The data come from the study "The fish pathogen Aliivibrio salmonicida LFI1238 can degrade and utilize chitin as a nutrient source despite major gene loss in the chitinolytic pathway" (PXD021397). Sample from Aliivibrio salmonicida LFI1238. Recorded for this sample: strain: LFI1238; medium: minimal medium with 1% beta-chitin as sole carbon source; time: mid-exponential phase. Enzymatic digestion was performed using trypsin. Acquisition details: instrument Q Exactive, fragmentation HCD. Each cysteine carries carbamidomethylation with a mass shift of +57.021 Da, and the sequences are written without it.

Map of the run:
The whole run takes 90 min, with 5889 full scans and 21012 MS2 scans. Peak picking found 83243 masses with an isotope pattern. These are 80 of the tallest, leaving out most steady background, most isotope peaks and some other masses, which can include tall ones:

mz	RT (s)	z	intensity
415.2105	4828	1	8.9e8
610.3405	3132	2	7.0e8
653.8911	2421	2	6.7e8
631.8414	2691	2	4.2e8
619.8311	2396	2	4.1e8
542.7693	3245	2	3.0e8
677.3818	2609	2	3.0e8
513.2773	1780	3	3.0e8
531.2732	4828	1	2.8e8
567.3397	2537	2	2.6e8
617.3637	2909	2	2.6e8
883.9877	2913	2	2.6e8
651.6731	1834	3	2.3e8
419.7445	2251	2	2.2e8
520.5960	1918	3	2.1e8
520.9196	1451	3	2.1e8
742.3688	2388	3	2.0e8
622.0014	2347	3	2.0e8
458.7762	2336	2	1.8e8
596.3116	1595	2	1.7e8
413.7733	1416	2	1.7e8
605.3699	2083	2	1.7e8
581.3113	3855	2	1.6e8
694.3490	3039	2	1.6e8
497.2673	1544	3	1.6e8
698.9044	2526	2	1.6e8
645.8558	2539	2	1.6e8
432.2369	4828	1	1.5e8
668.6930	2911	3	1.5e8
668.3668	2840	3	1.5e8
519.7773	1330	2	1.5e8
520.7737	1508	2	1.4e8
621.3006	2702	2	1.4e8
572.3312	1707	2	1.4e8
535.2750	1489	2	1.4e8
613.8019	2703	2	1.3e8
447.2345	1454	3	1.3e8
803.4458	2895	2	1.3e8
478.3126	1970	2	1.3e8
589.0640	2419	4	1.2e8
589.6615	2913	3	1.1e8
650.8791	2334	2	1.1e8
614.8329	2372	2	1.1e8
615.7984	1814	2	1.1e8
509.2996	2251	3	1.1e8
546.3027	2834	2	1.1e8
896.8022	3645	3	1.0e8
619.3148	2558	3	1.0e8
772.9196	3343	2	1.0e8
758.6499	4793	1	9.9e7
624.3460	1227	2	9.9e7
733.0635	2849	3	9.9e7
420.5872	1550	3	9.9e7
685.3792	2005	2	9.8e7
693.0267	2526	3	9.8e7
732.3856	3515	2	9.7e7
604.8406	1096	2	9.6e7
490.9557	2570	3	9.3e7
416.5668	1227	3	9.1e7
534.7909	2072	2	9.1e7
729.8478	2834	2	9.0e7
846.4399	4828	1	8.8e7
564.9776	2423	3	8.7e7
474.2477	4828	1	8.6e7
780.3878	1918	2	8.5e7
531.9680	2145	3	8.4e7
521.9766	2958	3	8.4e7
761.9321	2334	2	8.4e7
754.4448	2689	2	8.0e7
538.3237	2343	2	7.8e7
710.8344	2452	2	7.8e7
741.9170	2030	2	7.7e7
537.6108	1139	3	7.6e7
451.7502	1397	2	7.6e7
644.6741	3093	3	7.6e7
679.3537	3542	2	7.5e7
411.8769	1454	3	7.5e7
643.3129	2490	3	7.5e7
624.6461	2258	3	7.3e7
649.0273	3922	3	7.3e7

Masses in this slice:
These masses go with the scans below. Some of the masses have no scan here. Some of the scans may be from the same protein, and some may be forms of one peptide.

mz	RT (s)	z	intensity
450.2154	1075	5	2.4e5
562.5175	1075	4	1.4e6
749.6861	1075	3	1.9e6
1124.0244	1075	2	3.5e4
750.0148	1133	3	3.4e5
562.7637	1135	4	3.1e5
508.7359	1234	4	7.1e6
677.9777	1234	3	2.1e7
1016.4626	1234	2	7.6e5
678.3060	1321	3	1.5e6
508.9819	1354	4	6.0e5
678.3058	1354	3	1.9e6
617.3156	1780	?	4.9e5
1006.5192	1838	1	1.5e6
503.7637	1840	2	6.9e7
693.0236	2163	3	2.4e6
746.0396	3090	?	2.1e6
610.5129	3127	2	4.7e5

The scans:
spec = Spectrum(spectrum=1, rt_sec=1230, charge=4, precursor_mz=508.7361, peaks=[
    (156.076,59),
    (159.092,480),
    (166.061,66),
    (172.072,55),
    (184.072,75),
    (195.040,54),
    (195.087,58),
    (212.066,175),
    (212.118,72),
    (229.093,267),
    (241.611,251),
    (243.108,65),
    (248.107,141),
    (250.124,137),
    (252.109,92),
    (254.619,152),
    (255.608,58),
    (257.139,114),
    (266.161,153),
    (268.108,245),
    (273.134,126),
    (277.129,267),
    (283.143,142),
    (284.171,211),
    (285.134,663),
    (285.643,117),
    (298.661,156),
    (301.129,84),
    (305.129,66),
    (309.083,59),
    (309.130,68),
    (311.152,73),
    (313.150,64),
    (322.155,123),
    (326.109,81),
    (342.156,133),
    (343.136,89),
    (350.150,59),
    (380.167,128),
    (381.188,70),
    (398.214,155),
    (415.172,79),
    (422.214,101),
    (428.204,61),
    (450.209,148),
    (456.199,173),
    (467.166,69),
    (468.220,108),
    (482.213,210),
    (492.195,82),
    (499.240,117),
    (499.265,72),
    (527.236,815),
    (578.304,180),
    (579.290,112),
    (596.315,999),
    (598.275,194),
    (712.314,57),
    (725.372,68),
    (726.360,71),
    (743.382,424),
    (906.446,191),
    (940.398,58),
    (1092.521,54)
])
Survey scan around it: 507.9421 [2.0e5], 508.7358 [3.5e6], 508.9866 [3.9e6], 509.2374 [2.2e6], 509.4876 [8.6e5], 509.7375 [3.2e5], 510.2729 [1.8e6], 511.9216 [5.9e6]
Marked peaks: 284.171 y2; 398.214 y3; 499.265 y4; 596.315 y5; 298.661 y5 2+; 743.382 y6; 906.446 y7; 1092.521 y8; 285.134 b2; 342.156 b3; 456.199 b4; 527.236 b5; 598.275 b6; 712.314 b7; 940.398 b9; 266.161 y2-H2O; 381.188 y3-NH3; 578.304 y5-H2O; 579.290 y5-NH3; 725.372 y6-H2O; 726.360 y6-NH3; 255.608 b5-NH3 2+; 257.139 a2; 428.204 a4; 499.240 a5; 172.072 internal GN; 195.087 internal HG; 229.093 internal NN; 243.108 internal GNA; 252.109 internal NH; 273.134 internal NW-CO; 301.129 internal NW; 309.130 internal HGN; 313.150 internal PTN; 322.155 internal WY-CO; 343.136 internal NNN; 350.150 internal WY; 380.167 internal HGNA; 415.172 internal NNW; 450.209 internal PTNH; 159.092 imm W
Proposed peptide: FHGNAANNNWYFPTNHK [secure, 99%]

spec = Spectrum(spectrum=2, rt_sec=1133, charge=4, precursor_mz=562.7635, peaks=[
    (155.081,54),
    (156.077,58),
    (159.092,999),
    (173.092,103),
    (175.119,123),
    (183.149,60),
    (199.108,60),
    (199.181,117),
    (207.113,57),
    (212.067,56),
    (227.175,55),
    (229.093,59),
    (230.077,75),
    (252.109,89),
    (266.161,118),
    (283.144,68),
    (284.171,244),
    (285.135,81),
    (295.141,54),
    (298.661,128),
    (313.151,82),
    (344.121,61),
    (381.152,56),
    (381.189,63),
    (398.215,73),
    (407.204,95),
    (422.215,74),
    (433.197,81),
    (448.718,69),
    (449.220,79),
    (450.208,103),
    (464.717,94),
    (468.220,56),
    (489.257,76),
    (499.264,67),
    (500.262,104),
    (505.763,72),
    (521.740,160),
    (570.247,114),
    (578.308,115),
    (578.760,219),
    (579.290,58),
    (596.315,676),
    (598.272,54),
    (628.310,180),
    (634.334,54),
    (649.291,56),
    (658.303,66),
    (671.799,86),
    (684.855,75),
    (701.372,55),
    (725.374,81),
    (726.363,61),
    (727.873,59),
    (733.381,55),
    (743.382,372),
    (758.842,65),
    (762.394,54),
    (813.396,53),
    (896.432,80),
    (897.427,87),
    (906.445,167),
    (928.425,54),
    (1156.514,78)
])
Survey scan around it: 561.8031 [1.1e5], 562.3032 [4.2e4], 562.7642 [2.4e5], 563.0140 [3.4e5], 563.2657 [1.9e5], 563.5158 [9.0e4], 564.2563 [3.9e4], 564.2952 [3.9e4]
Relative to scan 1, this peptide measures about 216.11 Da heavier. Recurring here: scan 1's y2, y3, y4, y5, y5 2+, y6 and y7. Moved by the same mass: scan 1's b7 to 928.425 (b9 here), b9 to 1156.514 (b11 here).
Marked peaks: 284.171 y2; 398.215 y3; 499.264 y4; 596.315 y5; 298.661 y5 2+; 743.382 y6; 906.445 y7; 500.262 b4; 813.396 b8; 407.204 b8 2+; 928.425 b9; 464.717 b9 2+; 521.740 b10 2+; 1156.514 b11; 578.760 b11 2+; 671.799 b12 2+; 266.161 y2-H2O; 381.189 y3-NH3; 578.308 y5-H2O; 579.290 y5-NH3; 725.374 y6-H2O; 726.363 y6-NH3; 199.108 b2-NH3; 570.247 b11-NH3 2+; 229.093 internal NN; 230.077 internal N[+0.9840]N; 252.109 internal NH; 285.135 internal FH; 295.141 internal PTN-H2O; 313.151 internal PTN; 344.121 internal N[+0.9840]NN; 450.208 internal PTNH; 159.092 imm W
Proposed peptide: SKFHGNAAN[+0.9840]NNWYFPTNHK [probable, 90%]

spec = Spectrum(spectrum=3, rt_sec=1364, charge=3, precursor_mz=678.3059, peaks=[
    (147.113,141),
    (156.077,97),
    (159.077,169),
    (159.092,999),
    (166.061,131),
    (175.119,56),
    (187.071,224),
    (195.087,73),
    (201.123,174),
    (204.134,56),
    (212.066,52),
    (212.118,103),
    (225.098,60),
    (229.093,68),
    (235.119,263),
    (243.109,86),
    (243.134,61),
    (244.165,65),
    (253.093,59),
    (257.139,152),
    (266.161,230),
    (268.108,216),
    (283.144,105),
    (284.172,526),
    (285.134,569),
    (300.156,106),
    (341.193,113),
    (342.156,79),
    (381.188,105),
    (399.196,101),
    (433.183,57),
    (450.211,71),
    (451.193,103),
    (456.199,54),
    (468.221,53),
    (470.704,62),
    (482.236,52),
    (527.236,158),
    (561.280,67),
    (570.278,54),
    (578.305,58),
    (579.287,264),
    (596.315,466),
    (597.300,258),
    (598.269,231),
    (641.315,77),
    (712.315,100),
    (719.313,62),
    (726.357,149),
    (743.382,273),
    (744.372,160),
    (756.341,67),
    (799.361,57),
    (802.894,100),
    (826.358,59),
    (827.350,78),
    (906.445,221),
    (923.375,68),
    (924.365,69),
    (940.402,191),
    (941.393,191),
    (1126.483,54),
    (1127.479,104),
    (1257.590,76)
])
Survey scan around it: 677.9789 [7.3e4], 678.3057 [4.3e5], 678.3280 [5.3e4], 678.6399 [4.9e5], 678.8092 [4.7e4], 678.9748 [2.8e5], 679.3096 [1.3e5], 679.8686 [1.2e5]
Marked peaks: 147.113 y1; 284.172 y2; 596.315 y5; 743.382 y6; 906.445 y7; 285.134 b2; 342.156 b3; 456.199 b4; 527.236 b5; 598.269 b6; 712.315 b7; 826.358 b8; 941.393 b9; 266.161 y2-H2O; 381.188 y3-NH3; 482.236 y4-NH3; 578.305 y5-H2O; 579.287 y5-NH3; 726.357 y6-NH3; 923.375 b9-H2O; 924.365 b9-NH3; 257.139 a2; 570.278 a6; 195.087 internal HG; 229.093 internal NN; 243.109 internal GNA; 450.211 internal PTNH; 159.092 imm W
Proposed peptide: FHGNAANNN[+0.9840]WYFPTNHK [uncertain, 40%] / FHGNAANNNWYFPTNHK via the M+1 peak [outside chance, 25%] / FHGNAANNNWYFPTN[+0.9840]HK [outside chance, 10%] / FHGNAANN[+0.9840]NWYFPTNHK [outside chance, 10%]

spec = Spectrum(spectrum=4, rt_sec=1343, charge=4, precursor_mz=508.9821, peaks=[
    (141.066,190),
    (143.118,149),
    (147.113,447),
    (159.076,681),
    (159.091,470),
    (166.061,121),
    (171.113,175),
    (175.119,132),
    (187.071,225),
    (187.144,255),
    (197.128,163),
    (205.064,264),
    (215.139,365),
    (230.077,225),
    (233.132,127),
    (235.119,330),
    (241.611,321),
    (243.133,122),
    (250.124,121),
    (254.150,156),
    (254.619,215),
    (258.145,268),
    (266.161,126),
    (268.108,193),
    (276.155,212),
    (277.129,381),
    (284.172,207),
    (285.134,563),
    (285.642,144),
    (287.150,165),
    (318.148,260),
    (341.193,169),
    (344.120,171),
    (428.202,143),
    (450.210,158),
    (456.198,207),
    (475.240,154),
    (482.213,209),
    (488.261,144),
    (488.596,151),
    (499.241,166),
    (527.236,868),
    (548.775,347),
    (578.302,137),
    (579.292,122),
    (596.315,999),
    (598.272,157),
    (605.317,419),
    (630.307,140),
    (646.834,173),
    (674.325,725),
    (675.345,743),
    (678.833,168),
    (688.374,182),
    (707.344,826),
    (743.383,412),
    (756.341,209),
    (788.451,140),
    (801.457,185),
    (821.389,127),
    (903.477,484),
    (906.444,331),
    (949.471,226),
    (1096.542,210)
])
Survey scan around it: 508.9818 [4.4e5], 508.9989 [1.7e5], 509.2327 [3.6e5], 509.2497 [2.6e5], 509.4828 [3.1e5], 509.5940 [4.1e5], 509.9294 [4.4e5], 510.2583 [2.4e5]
Marked peaks: 147.113 y1; 284.172 y2; 596.315 y5; 743.383 y6; 906.444 y7; 285.134 b2; 456.198 b4; 527.236 b5; 598.272 b6; 266.161 y2-H2O; 578.302 y5-H2O; 579.292 y5-NH3; 428.202 a4; 499.241 a5; 344.120 internal NN[+0.9840]N; 450.210 internal PTNH; 159.091 imm W
Proposed peptide: FHGNAANN[+0.9840]NWYFPTNHK [outside chance, 35%] / FHGNAANNN[+0.9840]WYFPTNHK [outside chance, 25%] / FHGNAAN[+0.9840]NNWYFPTNHK [outside chance, 25%]

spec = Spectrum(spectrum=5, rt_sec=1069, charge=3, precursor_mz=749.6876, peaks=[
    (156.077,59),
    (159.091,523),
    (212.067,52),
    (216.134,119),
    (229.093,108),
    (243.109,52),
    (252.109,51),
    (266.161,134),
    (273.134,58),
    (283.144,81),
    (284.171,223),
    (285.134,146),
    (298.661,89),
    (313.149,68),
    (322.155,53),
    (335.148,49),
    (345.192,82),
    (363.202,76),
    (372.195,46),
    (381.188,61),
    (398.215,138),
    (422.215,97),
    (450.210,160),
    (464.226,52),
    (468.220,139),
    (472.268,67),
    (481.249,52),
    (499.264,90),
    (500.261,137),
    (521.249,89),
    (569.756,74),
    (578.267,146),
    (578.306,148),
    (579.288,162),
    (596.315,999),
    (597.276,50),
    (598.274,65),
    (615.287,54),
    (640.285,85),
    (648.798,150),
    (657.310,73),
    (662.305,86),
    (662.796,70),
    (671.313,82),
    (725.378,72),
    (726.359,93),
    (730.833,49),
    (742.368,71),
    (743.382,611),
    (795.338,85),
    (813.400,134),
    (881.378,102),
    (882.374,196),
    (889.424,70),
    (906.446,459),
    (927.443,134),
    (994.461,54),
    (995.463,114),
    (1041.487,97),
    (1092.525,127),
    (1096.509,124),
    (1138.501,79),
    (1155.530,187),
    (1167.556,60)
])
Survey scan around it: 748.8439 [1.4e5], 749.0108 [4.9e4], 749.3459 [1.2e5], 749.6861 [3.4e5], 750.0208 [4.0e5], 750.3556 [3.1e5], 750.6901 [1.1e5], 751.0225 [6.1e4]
Relative to scan 2, the neutral mass is about 0.98 Da lighter. Shared peaks include that scan's b8, y2, y3, y4, y5, y5 2+, y6 and y7. Moved by the same mass, divided by the ion's charge: scan 2's b9 to 927.443, b9 2+ to 464.226, b10 2+ to 521.249, b11 to 1155.530, b11 2+ to 578.267.
Marked peaks: 284.171 y2; 398.215 y3; 499.264 y4; 596.315 y5; 298.661 y5 2+; 743.382 y6; 372.195 y6 2+; 906.446 y7; 1092.525 y8; 216.134 b2; 363.202 b3; 500.261 b4; 742.368 b7; 813.400 b8; 927.443 b9; 464.226 b9 2+; 1041.487 b10; 521.249 b10 2+; 1155.530 b11; 578.267 b11 2+; 266.161 y2-H2O; 381.188 y3-NH3; 481.249 y4-H2O; 578.306 y5-H2O; 579.288 y5-NH3; 725.378 y6-H2O; 726.359 y6-NH3; 889.424 y7-NH3; 345.192 b3-H2O; 1138.501 b11-NH3; 569.756 b11-NH3 2+; 662.305 b12-H2O 2+; 662.796 b12-NH3 2+; 472.268 a4; 229.093 internal NN; 243.109 internal GNA; 252.109 internal NH; 285.134 internal FH; 313.149 internal PTN; 450.210 internal PTNH; 159.091 imm W
Proposed peptide: SKFHGNAANNNWYFPTNHK [secure, 99%]

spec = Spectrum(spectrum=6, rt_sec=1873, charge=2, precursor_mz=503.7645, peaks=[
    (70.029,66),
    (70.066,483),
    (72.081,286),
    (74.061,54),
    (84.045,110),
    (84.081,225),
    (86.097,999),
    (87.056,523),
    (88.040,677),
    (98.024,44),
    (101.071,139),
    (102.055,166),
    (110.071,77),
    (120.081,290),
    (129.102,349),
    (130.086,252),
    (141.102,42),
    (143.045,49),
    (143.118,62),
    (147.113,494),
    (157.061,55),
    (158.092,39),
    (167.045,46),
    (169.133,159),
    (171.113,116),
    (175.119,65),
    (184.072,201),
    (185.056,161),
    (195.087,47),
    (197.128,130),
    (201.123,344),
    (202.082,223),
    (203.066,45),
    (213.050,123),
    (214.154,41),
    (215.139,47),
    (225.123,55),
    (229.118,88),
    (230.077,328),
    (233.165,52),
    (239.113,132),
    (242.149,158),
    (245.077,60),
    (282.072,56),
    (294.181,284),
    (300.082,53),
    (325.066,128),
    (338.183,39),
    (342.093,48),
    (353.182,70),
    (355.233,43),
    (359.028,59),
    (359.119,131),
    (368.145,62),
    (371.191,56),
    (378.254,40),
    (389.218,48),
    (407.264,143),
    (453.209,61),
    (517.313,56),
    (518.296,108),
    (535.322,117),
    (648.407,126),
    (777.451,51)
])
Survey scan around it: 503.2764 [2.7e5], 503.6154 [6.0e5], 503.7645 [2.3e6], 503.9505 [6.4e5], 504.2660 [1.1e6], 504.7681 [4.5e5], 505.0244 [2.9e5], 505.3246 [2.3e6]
Marked peaks: 147.113 y1; 294.181 y2; 407.264 y3; 535.322 y4; 648.407 y5; 777.451 y6; 230.077 b2; 359.119 b3; 129.102 y1-H2O; 130.086 y1-NH3; 517.313 y4-H2O; 518.296 y4-NH3; 213.050 b2-NH3; 342.093 b3-NH3; 87.056 a1; 202.082 a2; 214.154 internal IQ-CO; 242.149 internal IQ; 245.077 internal DE; 353.182 internal EIQ-H2O; 355.233 internal IQL; 371.191 internal EIQ; 389.218 internal QLF; 84.045 imm E-H2O; 84.081 imm K-NH3; 86.097 imm L/I; 88.040 imm D; 101.071 imm Q; 102.055 imm E; 120.081 imm F
Proposed peptide: NDEIQLFK [secure, 99%]

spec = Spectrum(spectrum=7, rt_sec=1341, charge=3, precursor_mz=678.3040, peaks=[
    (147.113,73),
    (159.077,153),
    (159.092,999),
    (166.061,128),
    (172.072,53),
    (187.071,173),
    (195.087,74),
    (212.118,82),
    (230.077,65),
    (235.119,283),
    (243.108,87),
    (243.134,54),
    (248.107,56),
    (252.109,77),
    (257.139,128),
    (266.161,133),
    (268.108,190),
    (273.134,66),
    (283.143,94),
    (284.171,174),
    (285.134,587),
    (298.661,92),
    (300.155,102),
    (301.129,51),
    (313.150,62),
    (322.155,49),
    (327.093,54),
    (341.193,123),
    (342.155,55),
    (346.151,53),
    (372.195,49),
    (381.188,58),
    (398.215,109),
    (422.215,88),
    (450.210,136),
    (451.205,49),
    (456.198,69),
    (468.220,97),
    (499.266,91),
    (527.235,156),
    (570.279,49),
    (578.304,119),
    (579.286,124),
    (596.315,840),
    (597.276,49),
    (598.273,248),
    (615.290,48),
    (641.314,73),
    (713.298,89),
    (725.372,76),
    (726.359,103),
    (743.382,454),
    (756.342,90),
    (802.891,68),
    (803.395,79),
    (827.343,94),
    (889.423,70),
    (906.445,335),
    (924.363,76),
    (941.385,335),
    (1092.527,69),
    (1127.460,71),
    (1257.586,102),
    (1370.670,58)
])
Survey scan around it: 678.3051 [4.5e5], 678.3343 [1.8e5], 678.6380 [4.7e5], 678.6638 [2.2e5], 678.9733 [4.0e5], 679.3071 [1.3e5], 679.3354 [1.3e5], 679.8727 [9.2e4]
Relative to scan 1, this peptide measures about 0.97 Da heavier. Shared peaks include scan 1's y2, y3, y4, y5, y5 2+, y6, y7 and y8. Moved by the same mass: scan 1's b7 to 713.298, b9 to 941.385.
Marked peaks: 147.113 y1; 284.171 y2; 398.215 y3; 499.266 y4; 596.315 y5; 298.661 y5 2+; 743.382 y6; 372.195 y6 2+; 906.445 y7; 1092.527 y8; 285.134 b2; 342.155 b3; 456.198 b4; 527.235 b5; 598.273 b6; 713.298 b7; 827.343 b8; 941.385 b9; 1127.460 b10; 266.161 y2-H2O; 381.188 y3-NH3; 578.304 y5-H2O; 579.286 y5-NH3; 725.372 y6-H2O; 726.359 y6-NH3; 889.423 y7-NH3; 924.363 b9-NH3; 257.139 a2; 570.279 a6; 159.077 internal AN[+0.9840]-CO; 172.072 internal GN; 187.071 internal AN[+0.9840]; 195.087 internal HG; 230.077 internal N[+0.9840]N; 243.108 internal GNA; 252.109 internal NH; 273.134 internal NW-CO; 301.129 internal NW; 313.150 internal PTN; 450.210 internal PTNH; 159.092 imm W
Proposed peptide: FHGNAAN[+0.9840]NNWYFPTNHK [probable, 90%] / FHGNAANN[+0.9840]NWYFPTNHK [outside chance, 5%]

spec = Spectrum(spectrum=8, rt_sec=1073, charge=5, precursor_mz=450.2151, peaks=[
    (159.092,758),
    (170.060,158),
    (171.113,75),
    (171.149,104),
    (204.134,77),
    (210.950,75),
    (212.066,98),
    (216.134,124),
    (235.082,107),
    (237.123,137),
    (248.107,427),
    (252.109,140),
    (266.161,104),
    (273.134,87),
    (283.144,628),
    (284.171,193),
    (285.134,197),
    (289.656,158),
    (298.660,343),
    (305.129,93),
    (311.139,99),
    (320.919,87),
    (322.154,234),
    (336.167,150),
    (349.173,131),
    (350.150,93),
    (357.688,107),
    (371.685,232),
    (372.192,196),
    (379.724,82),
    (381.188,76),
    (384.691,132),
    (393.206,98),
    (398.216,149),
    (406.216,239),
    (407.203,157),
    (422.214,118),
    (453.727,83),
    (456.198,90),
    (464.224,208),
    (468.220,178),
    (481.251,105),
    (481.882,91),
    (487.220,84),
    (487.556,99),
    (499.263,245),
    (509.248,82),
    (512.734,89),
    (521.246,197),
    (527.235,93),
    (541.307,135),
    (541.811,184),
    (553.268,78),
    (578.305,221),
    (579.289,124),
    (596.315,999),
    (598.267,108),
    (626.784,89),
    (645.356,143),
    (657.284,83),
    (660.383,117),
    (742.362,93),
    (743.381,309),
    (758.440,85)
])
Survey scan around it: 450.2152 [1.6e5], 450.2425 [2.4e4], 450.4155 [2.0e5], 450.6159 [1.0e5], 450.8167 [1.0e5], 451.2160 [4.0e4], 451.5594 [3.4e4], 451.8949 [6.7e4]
Same neutral mass as scan 5, at another charge and at about the same time. Recurring here: scan 5's b10 2+, y2, y3, y4, y5, y5 2+, y6 and y6 2+.
Marked peaks: 284.171 y2; 398.216 y3; 499.263 y4; 596.315 y5; 298.660 y5 2+; 743.381 y6; 372.192 y6 2+; 453.727 y7 2+; 216.134 b2; 336.167 b6 2+; 742.362 b7; 371.685 b7 2+; 407.203 b8 2+; 464.224 b9 2+; 521.246 b10 2+; 266.161 y2-H2O; 381.188 y3-NH3; 481.251 y4-H2O; 578.305 y5-H2O; 579.289 y5-NH3; 289.656 y5-H2O 2+; 512.734 b10-NH3 2+; 252.109 internal NH; 283.144 internal YF-CO; 285.134 internal FH; 311.139 internal YF; 322.154 internal WY-CO; 350.150 internal WY; 456.198 internal FHGN; 159.092 imm W
Proposed peptide: SKFHGNAANNNWYFPTNHK [secure, 99%]

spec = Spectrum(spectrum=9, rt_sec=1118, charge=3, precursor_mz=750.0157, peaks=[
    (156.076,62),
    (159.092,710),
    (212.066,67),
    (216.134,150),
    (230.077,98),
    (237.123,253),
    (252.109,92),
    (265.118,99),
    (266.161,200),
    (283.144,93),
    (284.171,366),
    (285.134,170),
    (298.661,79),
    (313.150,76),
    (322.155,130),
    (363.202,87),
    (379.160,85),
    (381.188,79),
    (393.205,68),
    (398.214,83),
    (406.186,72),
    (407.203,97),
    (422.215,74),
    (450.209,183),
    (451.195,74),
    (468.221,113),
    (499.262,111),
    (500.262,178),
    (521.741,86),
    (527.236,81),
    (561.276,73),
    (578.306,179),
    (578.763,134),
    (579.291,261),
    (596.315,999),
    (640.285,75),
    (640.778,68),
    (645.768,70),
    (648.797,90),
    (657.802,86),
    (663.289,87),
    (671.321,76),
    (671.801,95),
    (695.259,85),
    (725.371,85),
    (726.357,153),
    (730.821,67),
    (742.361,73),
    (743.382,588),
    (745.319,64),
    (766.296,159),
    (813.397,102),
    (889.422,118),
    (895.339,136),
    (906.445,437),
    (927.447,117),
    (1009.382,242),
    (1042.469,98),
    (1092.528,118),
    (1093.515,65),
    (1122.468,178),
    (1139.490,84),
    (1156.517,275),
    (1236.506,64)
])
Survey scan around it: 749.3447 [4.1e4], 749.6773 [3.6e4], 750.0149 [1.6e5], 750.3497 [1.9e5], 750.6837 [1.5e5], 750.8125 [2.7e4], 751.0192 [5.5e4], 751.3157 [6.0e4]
Same neutral mass as scan 2, in a different charge state and at about the same time. A modification may sit on another residue here, which would move the fragments between the two sites. Recurring here: that scan's b12 2+, y2, y3, y4, y5, y5 2+, y6 and y7.
Marked peaks: 284.171 y2; 398.214 y3; 499.262 y4; 596.315 y5; 298.661 y5 2+; 743.382 y6; 906.445 y7; 1092.528 y8; 216.134 b2; 363.202 b3; 500.262 b4; 671.321 b6; 742.361 b7; 813.397 b8; 407.203 b8 2+; 927.447 b9; 1042.469 b10; 521.741 b10 2+; 1156.517 b11; 578.763 b11 2+; 671.801 b12 2+; 266.161 y2-H2O; 381.188 y3-NH3; 578.306 y5-H2O; 579.291 y5-NH3; 725.371 y6-H2O; 726.357 y6-NH3; 889.422 y7-NH3; 1139.490 b11-NH3; 663.289 b12-NH3 2+; 230.077 internal NN[+0.9840]; 252.109 internal NH; 285.134 internal FH; 313.150 internal PTN; 450.209 internal PTNH; 159.092 imm W
Proposed peptide: SKFHGNAANN[+0.9840]NWYFPTNHK [favoured, 75%] / SKFHGNAAN[+0.9840]NNWYFPTNHK [outside chance, 20%]

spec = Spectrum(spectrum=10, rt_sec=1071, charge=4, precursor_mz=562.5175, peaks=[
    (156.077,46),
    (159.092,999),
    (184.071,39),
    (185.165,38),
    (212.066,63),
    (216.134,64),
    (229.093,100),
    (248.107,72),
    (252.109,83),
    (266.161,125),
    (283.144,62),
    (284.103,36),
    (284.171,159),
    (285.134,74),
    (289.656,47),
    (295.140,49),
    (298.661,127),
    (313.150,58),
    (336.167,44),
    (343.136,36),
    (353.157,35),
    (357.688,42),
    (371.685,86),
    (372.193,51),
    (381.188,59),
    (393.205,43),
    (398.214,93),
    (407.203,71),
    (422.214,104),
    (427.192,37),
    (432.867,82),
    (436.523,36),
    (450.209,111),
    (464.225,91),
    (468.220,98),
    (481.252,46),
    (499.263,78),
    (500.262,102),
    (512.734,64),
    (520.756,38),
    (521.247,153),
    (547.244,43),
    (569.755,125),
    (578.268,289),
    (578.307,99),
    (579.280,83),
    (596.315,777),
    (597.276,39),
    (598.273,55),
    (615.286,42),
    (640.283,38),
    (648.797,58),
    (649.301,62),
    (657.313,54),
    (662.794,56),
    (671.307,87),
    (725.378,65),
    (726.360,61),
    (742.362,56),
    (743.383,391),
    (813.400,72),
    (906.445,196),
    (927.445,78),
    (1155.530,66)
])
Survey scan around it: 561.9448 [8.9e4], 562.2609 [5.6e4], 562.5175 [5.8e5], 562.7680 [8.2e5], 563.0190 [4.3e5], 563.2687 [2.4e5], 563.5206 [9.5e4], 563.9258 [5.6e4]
Same neutral mass as scan 5, in a different charge state and at about the same time. Shared peaks include scan 5's y2, y3, y4, y5, y5 2+, y6, y6 2+ and y7.
Marked peaks: 284.171 y2; 398.214 y3; 499.263 y4; 596.315 y5; 298.661 y5 2+; 743.383 y6; 372.193 y6 2+; 906.445 y7; 216.134 b2; 500.262 b4; 336.167 b6 2+; 742.362 b7; 371.685 b7 2+; 813.400 b8; 407.203 b8 2+; 927.445 b9; 464.225 b9 2+; 521.247 b10 2+; 1155.530 b11; 578.268 b11 2+; 671.307 b12 2+; 266.161 y2-H2O; 381.188 y3-NH3; 481.252 y4-H2O; 578.307 y5-H2O; 289.656 y5-H2O 2+; 725.378 y6-H2O; 726.360 y6-NH3; 512.734 b10-NH3 2+; 569.755 b11-NH3 2+; 662.794 b12-NH3 2+; 229.093 internal NN; 252.109 internal NH; 285.134 internal FH; 295.140 internal PTN-H2O; 313.150 internal PTN; 343.136 internal NNN; 353.157 internal TNH; 450.209 internal PTNH; 159.092 imm W
Proposed peptide: SKFHGNAANNNWYFPTNHK [secure, 99%]

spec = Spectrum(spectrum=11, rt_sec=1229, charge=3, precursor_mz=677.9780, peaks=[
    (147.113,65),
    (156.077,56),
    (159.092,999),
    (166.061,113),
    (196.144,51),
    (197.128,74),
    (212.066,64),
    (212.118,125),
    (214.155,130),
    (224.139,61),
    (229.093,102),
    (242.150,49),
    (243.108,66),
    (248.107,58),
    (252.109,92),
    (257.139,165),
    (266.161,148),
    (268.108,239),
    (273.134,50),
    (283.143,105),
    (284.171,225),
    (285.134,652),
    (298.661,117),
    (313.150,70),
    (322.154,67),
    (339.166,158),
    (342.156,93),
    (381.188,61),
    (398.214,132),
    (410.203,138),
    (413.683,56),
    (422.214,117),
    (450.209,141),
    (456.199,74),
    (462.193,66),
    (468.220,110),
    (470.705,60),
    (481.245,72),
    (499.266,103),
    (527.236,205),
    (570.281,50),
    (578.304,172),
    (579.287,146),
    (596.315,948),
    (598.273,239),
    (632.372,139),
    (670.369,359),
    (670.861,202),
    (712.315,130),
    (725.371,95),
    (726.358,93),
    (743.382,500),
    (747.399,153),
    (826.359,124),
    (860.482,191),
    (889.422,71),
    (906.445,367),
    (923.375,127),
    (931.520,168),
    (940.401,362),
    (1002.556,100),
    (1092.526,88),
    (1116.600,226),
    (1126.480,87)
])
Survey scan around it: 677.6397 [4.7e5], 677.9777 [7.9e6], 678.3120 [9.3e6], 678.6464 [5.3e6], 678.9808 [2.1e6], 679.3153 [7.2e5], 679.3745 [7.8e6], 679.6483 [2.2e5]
Same neutral mass as scan 1, at another charge and at about the same time. Shared peaks include that scan's y2, y3, y4, y5, y5 2+, y6, y7 and y8.
Marked peaks: 147.113 y1; 284.171 y2; 398.214 y3; 499.266 y4; 596.315 y5; 298.661 y5 2+; 743.382 y6; 906.445 y7; 1092.526 y8; 285.134 b2; 342.156 b3; 456.199 b4; 527.236 b5; 598.273 b6; 712.315 b7; 826.359 b8; 413.683 b8 2+; 940.401 b9; 470.705 b9 2+; 1126.480 b10; 266.161 y2-H2O; 381.188 y3-NH3; 578.304 y5-H2O; 579.287 y5-NH3; 725.371 y6-H2O; 726.358 y6-NH3; 889.422 y7-NH3; 923.375 b9-NH3; 462.193 b9-NH3 2+; 257.139 a2; 570.281 a6; 229.093 internal NN; 243.108 internal GNA; 252.109 internal NH; 313.150 internal PTN; 450.209 internal PTNH; 159.092 imm W
Proposed peptide: FHGNAANNNWYFPTNHK [secure, 99%]

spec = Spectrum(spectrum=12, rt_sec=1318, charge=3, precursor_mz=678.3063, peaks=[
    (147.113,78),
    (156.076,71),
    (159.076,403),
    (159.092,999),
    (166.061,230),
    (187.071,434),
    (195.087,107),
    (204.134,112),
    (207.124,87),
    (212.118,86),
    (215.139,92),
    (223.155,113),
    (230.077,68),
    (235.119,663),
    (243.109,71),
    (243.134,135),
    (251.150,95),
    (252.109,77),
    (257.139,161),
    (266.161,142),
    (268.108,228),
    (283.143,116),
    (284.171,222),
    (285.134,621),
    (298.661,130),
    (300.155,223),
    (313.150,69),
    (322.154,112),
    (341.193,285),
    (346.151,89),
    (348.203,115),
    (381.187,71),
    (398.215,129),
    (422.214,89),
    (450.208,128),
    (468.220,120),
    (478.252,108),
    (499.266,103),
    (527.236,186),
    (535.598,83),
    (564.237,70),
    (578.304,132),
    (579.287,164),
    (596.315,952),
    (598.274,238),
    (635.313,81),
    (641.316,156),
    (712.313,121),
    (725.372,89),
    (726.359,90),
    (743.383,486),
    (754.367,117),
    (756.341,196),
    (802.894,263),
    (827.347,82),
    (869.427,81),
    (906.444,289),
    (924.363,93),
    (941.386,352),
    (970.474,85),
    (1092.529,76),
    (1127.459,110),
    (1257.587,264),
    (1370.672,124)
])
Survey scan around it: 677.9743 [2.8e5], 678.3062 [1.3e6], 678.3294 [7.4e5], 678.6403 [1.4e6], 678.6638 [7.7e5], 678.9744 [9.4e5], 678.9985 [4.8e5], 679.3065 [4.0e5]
Same precursor as scan 7 and at about the same time. A modification may sit on another residue here, which would move the fragments between the two sites. Recurring here: scan 7's y2, y3, y4, y5, y5 2+, y6, y7 and y8.
Marked peaks: 147.113 y1; 284.171 y2; 398.215 y3; 499.266 y4; 596.315 y5; 298.661 y5 2+; 743.383 y6; 906.444 y7; 1092.529 y8; 285.134 b2; 527.236 b5; 598.274 b6; 712.313 b7; 827.347 b8; 941.386 b9; 1127.459 b10; 564.237 b10 2+; 266.161 y2-H2O; 381.187 y3-NH3; 578.304 y5-H2O; 579.287 y5-NH3; 725.372 y6-H2O; 726.359 y6-NH3; 924.363 b9-NH3; 257.139 a2; 195.087 internal HG; 230.077 internal NN[+0.9840]; 243.109 internal GNA; 252.109 internal NH; 313.150 internal PTN; 450.208 internal PTNH; 159.092 imm W
Proposed peptide: FHGNAANN[+0.9840]NWYFPTNHK [favoured, 65%] / FHGNAANNN[+0.9840]WYFPTNHK [outside chance, 25%] / FHGNAAN[+0.9840]NNWYFPTNHK [outside chance, 10%]

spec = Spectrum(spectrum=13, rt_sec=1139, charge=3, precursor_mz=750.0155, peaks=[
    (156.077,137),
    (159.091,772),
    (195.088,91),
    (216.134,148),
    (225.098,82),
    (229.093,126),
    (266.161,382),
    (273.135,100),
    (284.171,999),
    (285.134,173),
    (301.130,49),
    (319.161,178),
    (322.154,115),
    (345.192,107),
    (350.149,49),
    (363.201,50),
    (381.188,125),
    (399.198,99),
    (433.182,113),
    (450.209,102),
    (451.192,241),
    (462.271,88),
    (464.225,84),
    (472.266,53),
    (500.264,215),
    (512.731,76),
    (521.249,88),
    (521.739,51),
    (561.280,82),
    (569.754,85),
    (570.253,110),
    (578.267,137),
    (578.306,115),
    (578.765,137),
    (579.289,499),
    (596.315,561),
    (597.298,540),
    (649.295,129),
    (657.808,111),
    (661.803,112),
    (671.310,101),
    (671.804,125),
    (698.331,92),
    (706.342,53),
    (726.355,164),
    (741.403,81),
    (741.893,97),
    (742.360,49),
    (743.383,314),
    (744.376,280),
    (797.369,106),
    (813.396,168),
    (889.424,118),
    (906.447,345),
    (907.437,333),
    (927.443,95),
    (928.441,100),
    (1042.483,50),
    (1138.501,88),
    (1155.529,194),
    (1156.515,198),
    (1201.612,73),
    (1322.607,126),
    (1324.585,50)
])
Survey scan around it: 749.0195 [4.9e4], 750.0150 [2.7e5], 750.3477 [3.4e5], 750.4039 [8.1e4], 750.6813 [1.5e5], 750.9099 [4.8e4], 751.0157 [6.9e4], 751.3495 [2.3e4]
The same neutral mass as scan 2, at another charge and at about the same time. A modification may sit on another residue here, which would move the fragments between the two sites. The peaks in common include that scan's b4, b8 and y2.
Marked peaks: 284.171 y2; 399.198 y3; 597.298 y5; 744.376 y6; 907.437 y7; 216.134 b2; 363.201 b3; 500.264 b4; 742.360 b7; 813.396 b8; 927.443 b9; 464.225 b9 2+; 521.249 b10 2+; 1155.529 b11; 578.267 b11 2+; 671.310 b12 2+; 266.161 y2-H2O; 381.188 y3-H2O; 579.289 y5-H2O; 726.355 y6-H2O; 889.424 y7-H2O; 345.192 b3-H2O; 512.731 b10-NH3 2+; 1138.501 b11-NH3; 569.754 b11-NH3 2+; 1324.585 b12-NH3; 472.266 a4; 195.088 internal HG; 229.093 internal NN; 273.135 internal NW-CO; 285.134 internal FH; 301.130 internal NW; 322.154 internal WY-CO; 350.149 internal WY; 451.192 internal PTN[+0.9840]H; 159.091 imm W; 570.253 b11-NH3 2+ 13C; 578.765 b11 2+ 13C; 928.441 b9 13C
Proposed peptide: SKFHGNAANNNWYFPTN[+0.9840]HK [uncertain, 60%] / SKFHGNAANN[+0.9840]NWYFPTNHK [outside chance, 25%] / SKFHGNAANNN[+0.9840]WYFPTNHK [outside chance, 10%]

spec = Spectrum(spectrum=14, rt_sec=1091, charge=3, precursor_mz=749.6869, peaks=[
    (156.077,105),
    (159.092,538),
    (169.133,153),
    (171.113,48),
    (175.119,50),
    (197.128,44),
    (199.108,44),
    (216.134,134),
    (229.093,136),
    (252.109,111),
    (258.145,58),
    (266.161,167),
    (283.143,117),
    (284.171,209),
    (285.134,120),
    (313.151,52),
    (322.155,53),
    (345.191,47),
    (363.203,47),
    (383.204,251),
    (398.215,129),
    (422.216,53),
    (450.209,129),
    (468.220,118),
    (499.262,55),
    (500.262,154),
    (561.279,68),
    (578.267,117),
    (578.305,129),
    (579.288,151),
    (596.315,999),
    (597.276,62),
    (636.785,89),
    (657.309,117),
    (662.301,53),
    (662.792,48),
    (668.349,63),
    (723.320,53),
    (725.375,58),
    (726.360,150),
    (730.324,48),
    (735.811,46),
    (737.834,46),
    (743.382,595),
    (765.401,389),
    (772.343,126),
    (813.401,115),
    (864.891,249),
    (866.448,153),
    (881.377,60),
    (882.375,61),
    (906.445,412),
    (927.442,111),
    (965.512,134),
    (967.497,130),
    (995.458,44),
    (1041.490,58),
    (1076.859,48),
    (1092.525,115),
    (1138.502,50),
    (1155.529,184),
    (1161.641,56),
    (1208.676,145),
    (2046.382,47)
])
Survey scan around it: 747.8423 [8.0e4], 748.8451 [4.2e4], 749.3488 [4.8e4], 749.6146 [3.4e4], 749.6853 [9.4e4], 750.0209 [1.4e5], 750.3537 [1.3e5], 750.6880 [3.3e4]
The same neutral mass as scan 8, in a different charge state and at about the same time. Recurring here: that scan's b2, y2, y3, y4, y5 and y6.
Marked peaks: 284.171 y2; 398.215 y3; 499.262 y4; 596.315 y5; 743.382 y6; 906.445 y7; 1092.525 y8; 216.134 b2; 363.203 b3; 500.262 b4; 813.401 b8; 927.442 b9; 1041.490 b10; 1155.529 b11; 578.267 b11 2+; 266.161 y2-H2O; 578.305 y5-H2O; 579.288 y5-NH3; 725.375 y6-H2O; 726.360 y6-NH3; 199.108 b2-NH3; 345.191 b3-H2O; 1138.502 b11-NH3; 662.301 b12-H2O 2+; 662.792 b12-NH3 2+; 229.093 internal NN; 252.109 internal NH; 285.134 internal FH; 313.151 internal PTN; 450.209 internal PTNH; 159.092 imm W
Proposed peptide: SKFHGNAANNNWYFPTNHK [secure, 99%]

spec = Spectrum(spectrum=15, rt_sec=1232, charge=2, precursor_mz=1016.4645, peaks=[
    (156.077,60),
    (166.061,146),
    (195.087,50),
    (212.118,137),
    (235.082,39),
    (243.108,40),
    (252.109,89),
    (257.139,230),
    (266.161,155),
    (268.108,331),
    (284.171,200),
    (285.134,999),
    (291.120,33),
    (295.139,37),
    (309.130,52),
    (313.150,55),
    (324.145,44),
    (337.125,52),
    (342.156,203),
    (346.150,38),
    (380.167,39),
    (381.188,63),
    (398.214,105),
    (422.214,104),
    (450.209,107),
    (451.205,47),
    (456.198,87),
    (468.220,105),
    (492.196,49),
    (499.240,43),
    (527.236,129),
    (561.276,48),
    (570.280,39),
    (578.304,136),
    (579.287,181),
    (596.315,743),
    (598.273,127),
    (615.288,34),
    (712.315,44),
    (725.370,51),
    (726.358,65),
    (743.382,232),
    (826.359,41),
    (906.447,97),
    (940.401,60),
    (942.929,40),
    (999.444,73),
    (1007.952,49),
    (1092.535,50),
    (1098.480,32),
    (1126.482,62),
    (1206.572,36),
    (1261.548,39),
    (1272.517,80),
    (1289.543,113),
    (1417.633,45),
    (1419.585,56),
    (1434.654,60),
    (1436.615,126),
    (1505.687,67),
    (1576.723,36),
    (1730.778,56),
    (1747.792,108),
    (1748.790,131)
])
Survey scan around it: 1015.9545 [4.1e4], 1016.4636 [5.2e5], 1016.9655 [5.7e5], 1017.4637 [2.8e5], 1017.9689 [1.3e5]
The same neutral mass as scan 1, at another charge and at about the same time. The peaks in common include scan 1's b7, b9, y2, y3, y5, y6, y7 and y8.
Marked peaks: 284.171 y2; 398.214 y3; 596.315 y5; 743.382 y6; 906.447 y7; 1092.535 y8; 1206.572 y9; 1434.654 y11; 1505.687 y12; 1576.723 y13; 1747.792 y15; 942.929 y16 2+; 285.134 b2; 342.156 b3; 456.198 b4; 527.236 b5; 598.273 b6; 712.315 b7; 826.359 b8; 940.401 b9; 1126.482 b10; 1289.543 b11; 1436.615 b12; 266.161 y2-H2O; 381.188 y3-NH3; 578.304 y5-H2O; 579.287 y5-NH3; 725.370 y6-H2O; 726.358 y6-NH3; 1417.633 y11-NH3; 324.145 b3-H2O; 1272.517 b11-NH3; 1419.585 b12-NH3; 257.139 a2; 499.240 a5; 570.280 a6; 1098.480 a10; 1261.548 a11; 1007.952 precursor-NH3 2+; 195.087 internal HG; 243.108 internal GNA; 252.109 internal NH; 295.139 internal PTN-H2O; 309.130 internal HGN; 313.150 internal PTN; 380.167 internal HGNA; 450.209 internal PTNH; 1748.790 y15 13C
Proposed peptide: FHGNAANNNWYFPTNHK [secure, 99%]

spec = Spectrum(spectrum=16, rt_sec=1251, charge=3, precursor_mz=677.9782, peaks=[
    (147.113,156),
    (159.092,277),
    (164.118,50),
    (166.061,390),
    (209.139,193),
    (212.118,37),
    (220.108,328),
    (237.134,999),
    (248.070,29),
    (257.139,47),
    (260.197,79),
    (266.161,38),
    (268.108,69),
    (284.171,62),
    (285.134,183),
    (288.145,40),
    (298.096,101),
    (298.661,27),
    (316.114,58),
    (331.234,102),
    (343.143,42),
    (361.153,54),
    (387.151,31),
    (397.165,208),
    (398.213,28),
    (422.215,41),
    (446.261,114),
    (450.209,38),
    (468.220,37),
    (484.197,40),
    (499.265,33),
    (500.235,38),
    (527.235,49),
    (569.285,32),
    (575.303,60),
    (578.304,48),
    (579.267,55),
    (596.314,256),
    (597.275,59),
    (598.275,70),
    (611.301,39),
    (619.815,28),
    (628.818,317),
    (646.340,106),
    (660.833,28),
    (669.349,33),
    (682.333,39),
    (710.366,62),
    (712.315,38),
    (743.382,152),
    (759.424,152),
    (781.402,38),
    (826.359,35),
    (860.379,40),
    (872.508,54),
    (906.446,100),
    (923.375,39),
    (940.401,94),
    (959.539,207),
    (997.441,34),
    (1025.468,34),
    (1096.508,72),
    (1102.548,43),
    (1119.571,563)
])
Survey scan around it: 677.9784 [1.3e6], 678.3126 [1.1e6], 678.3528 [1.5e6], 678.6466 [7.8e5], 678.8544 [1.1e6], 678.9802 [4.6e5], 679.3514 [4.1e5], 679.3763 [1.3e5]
The same precursor as scan 11 and at about the same time. Recurring here: that scan's y1, y2, y3, y4, y5, y5 2+, y6 and y7.
Marked peaks: 147.113 y1; 284.171 y2; 398.213 y3; 499.265 y4; 596.314 y5; 298.661 y5 2+; 743.382 y6; 906.446 y7; 285.134 b2; 527.235 b5; 598.275 b6; 712.315 b7; 826.359 b8; 940.401 b9; 266.161 y2-H2O; 578.304 y5-H2O; 923.375 b9-NH3; 257.139 a2; 450.209 internal PTNH; 159.092 imm W
Proposed peptide: FHGNAANNNWYFPTNHK [secure, 99%]

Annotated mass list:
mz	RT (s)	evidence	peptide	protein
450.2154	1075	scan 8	SKFHGNAANNNWYFPTNHK	Exported protein, putative phage protein (B6EGM7)
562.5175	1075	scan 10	SKFHGNAANNNWYFPTNHK	Exported protein, putative phage protein (B6EGM7)
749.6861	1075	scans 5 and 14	SKFHGNAANNNWYFPTNHK	Exported protein, putative phage protein (B6EGM7)
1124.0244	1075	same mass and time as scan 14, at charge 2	SKFHGNAANNNWYFPTNHK	Exported protein, putative phage protein (B6EGM7)
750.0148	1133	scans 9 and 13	SKFHGNAANN[+0.9840]NWYFPTNHK (site uncertain)	Exported protein, putative phage protein (B6EGM7)
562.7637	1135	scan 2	SKFHGNAAN[+0.9840]NNWYFPTNHK	Exported protein, putative phage protein (B6EGM7)
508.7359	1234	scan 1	FHGNAANNNWYFPTNHK	Exported protein, putative phage protein (B6EGM7)
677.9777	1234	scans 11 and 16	FHGNAANNNWYFPTNHK	Exported protein, putative phage protein (B6EGM7)
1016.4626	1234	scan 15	FHGNAANNNWYFPTNHK	Exported protein, putative phage protein (B6EGM7)
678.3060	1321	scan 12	FHGNAANN[+0.9840]NWYFPTNHK (site uncertain)	Exported protein, putative phage protein (B6EGM7)
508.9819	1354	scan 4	FHGNAANN[+0.9840]NWYFPTNHK (uncertain)	Exported protein, putative phage protein (B6EGM7)
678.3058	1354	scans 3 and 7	FHGNAAN[+0.9840]NNWYFPTNHK (site uncertain)	Exported protein, putative phage protein (B6EGM7)
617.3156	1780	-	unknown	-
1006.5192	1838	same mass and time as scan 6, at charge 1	NDEIQLFK	Exported protein, putative phage protein (B6EGM7)
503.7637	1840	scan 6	NDEIQLFK	Exported protein, putative phage protein (B6EGM7)
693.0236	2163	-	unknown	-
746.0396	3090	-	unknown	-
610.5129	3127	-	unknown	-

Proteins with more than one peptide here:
- Scans 1, 2, 3, 4, 5, 6, 7, 8, 9, 10, 11, 12, 13, 14, 15 and 16: 3 peptides of Exported protein, putative phage protein (VSAL_I1922, B6EGM7). These scans cover residues 430-456 of its 741 residues.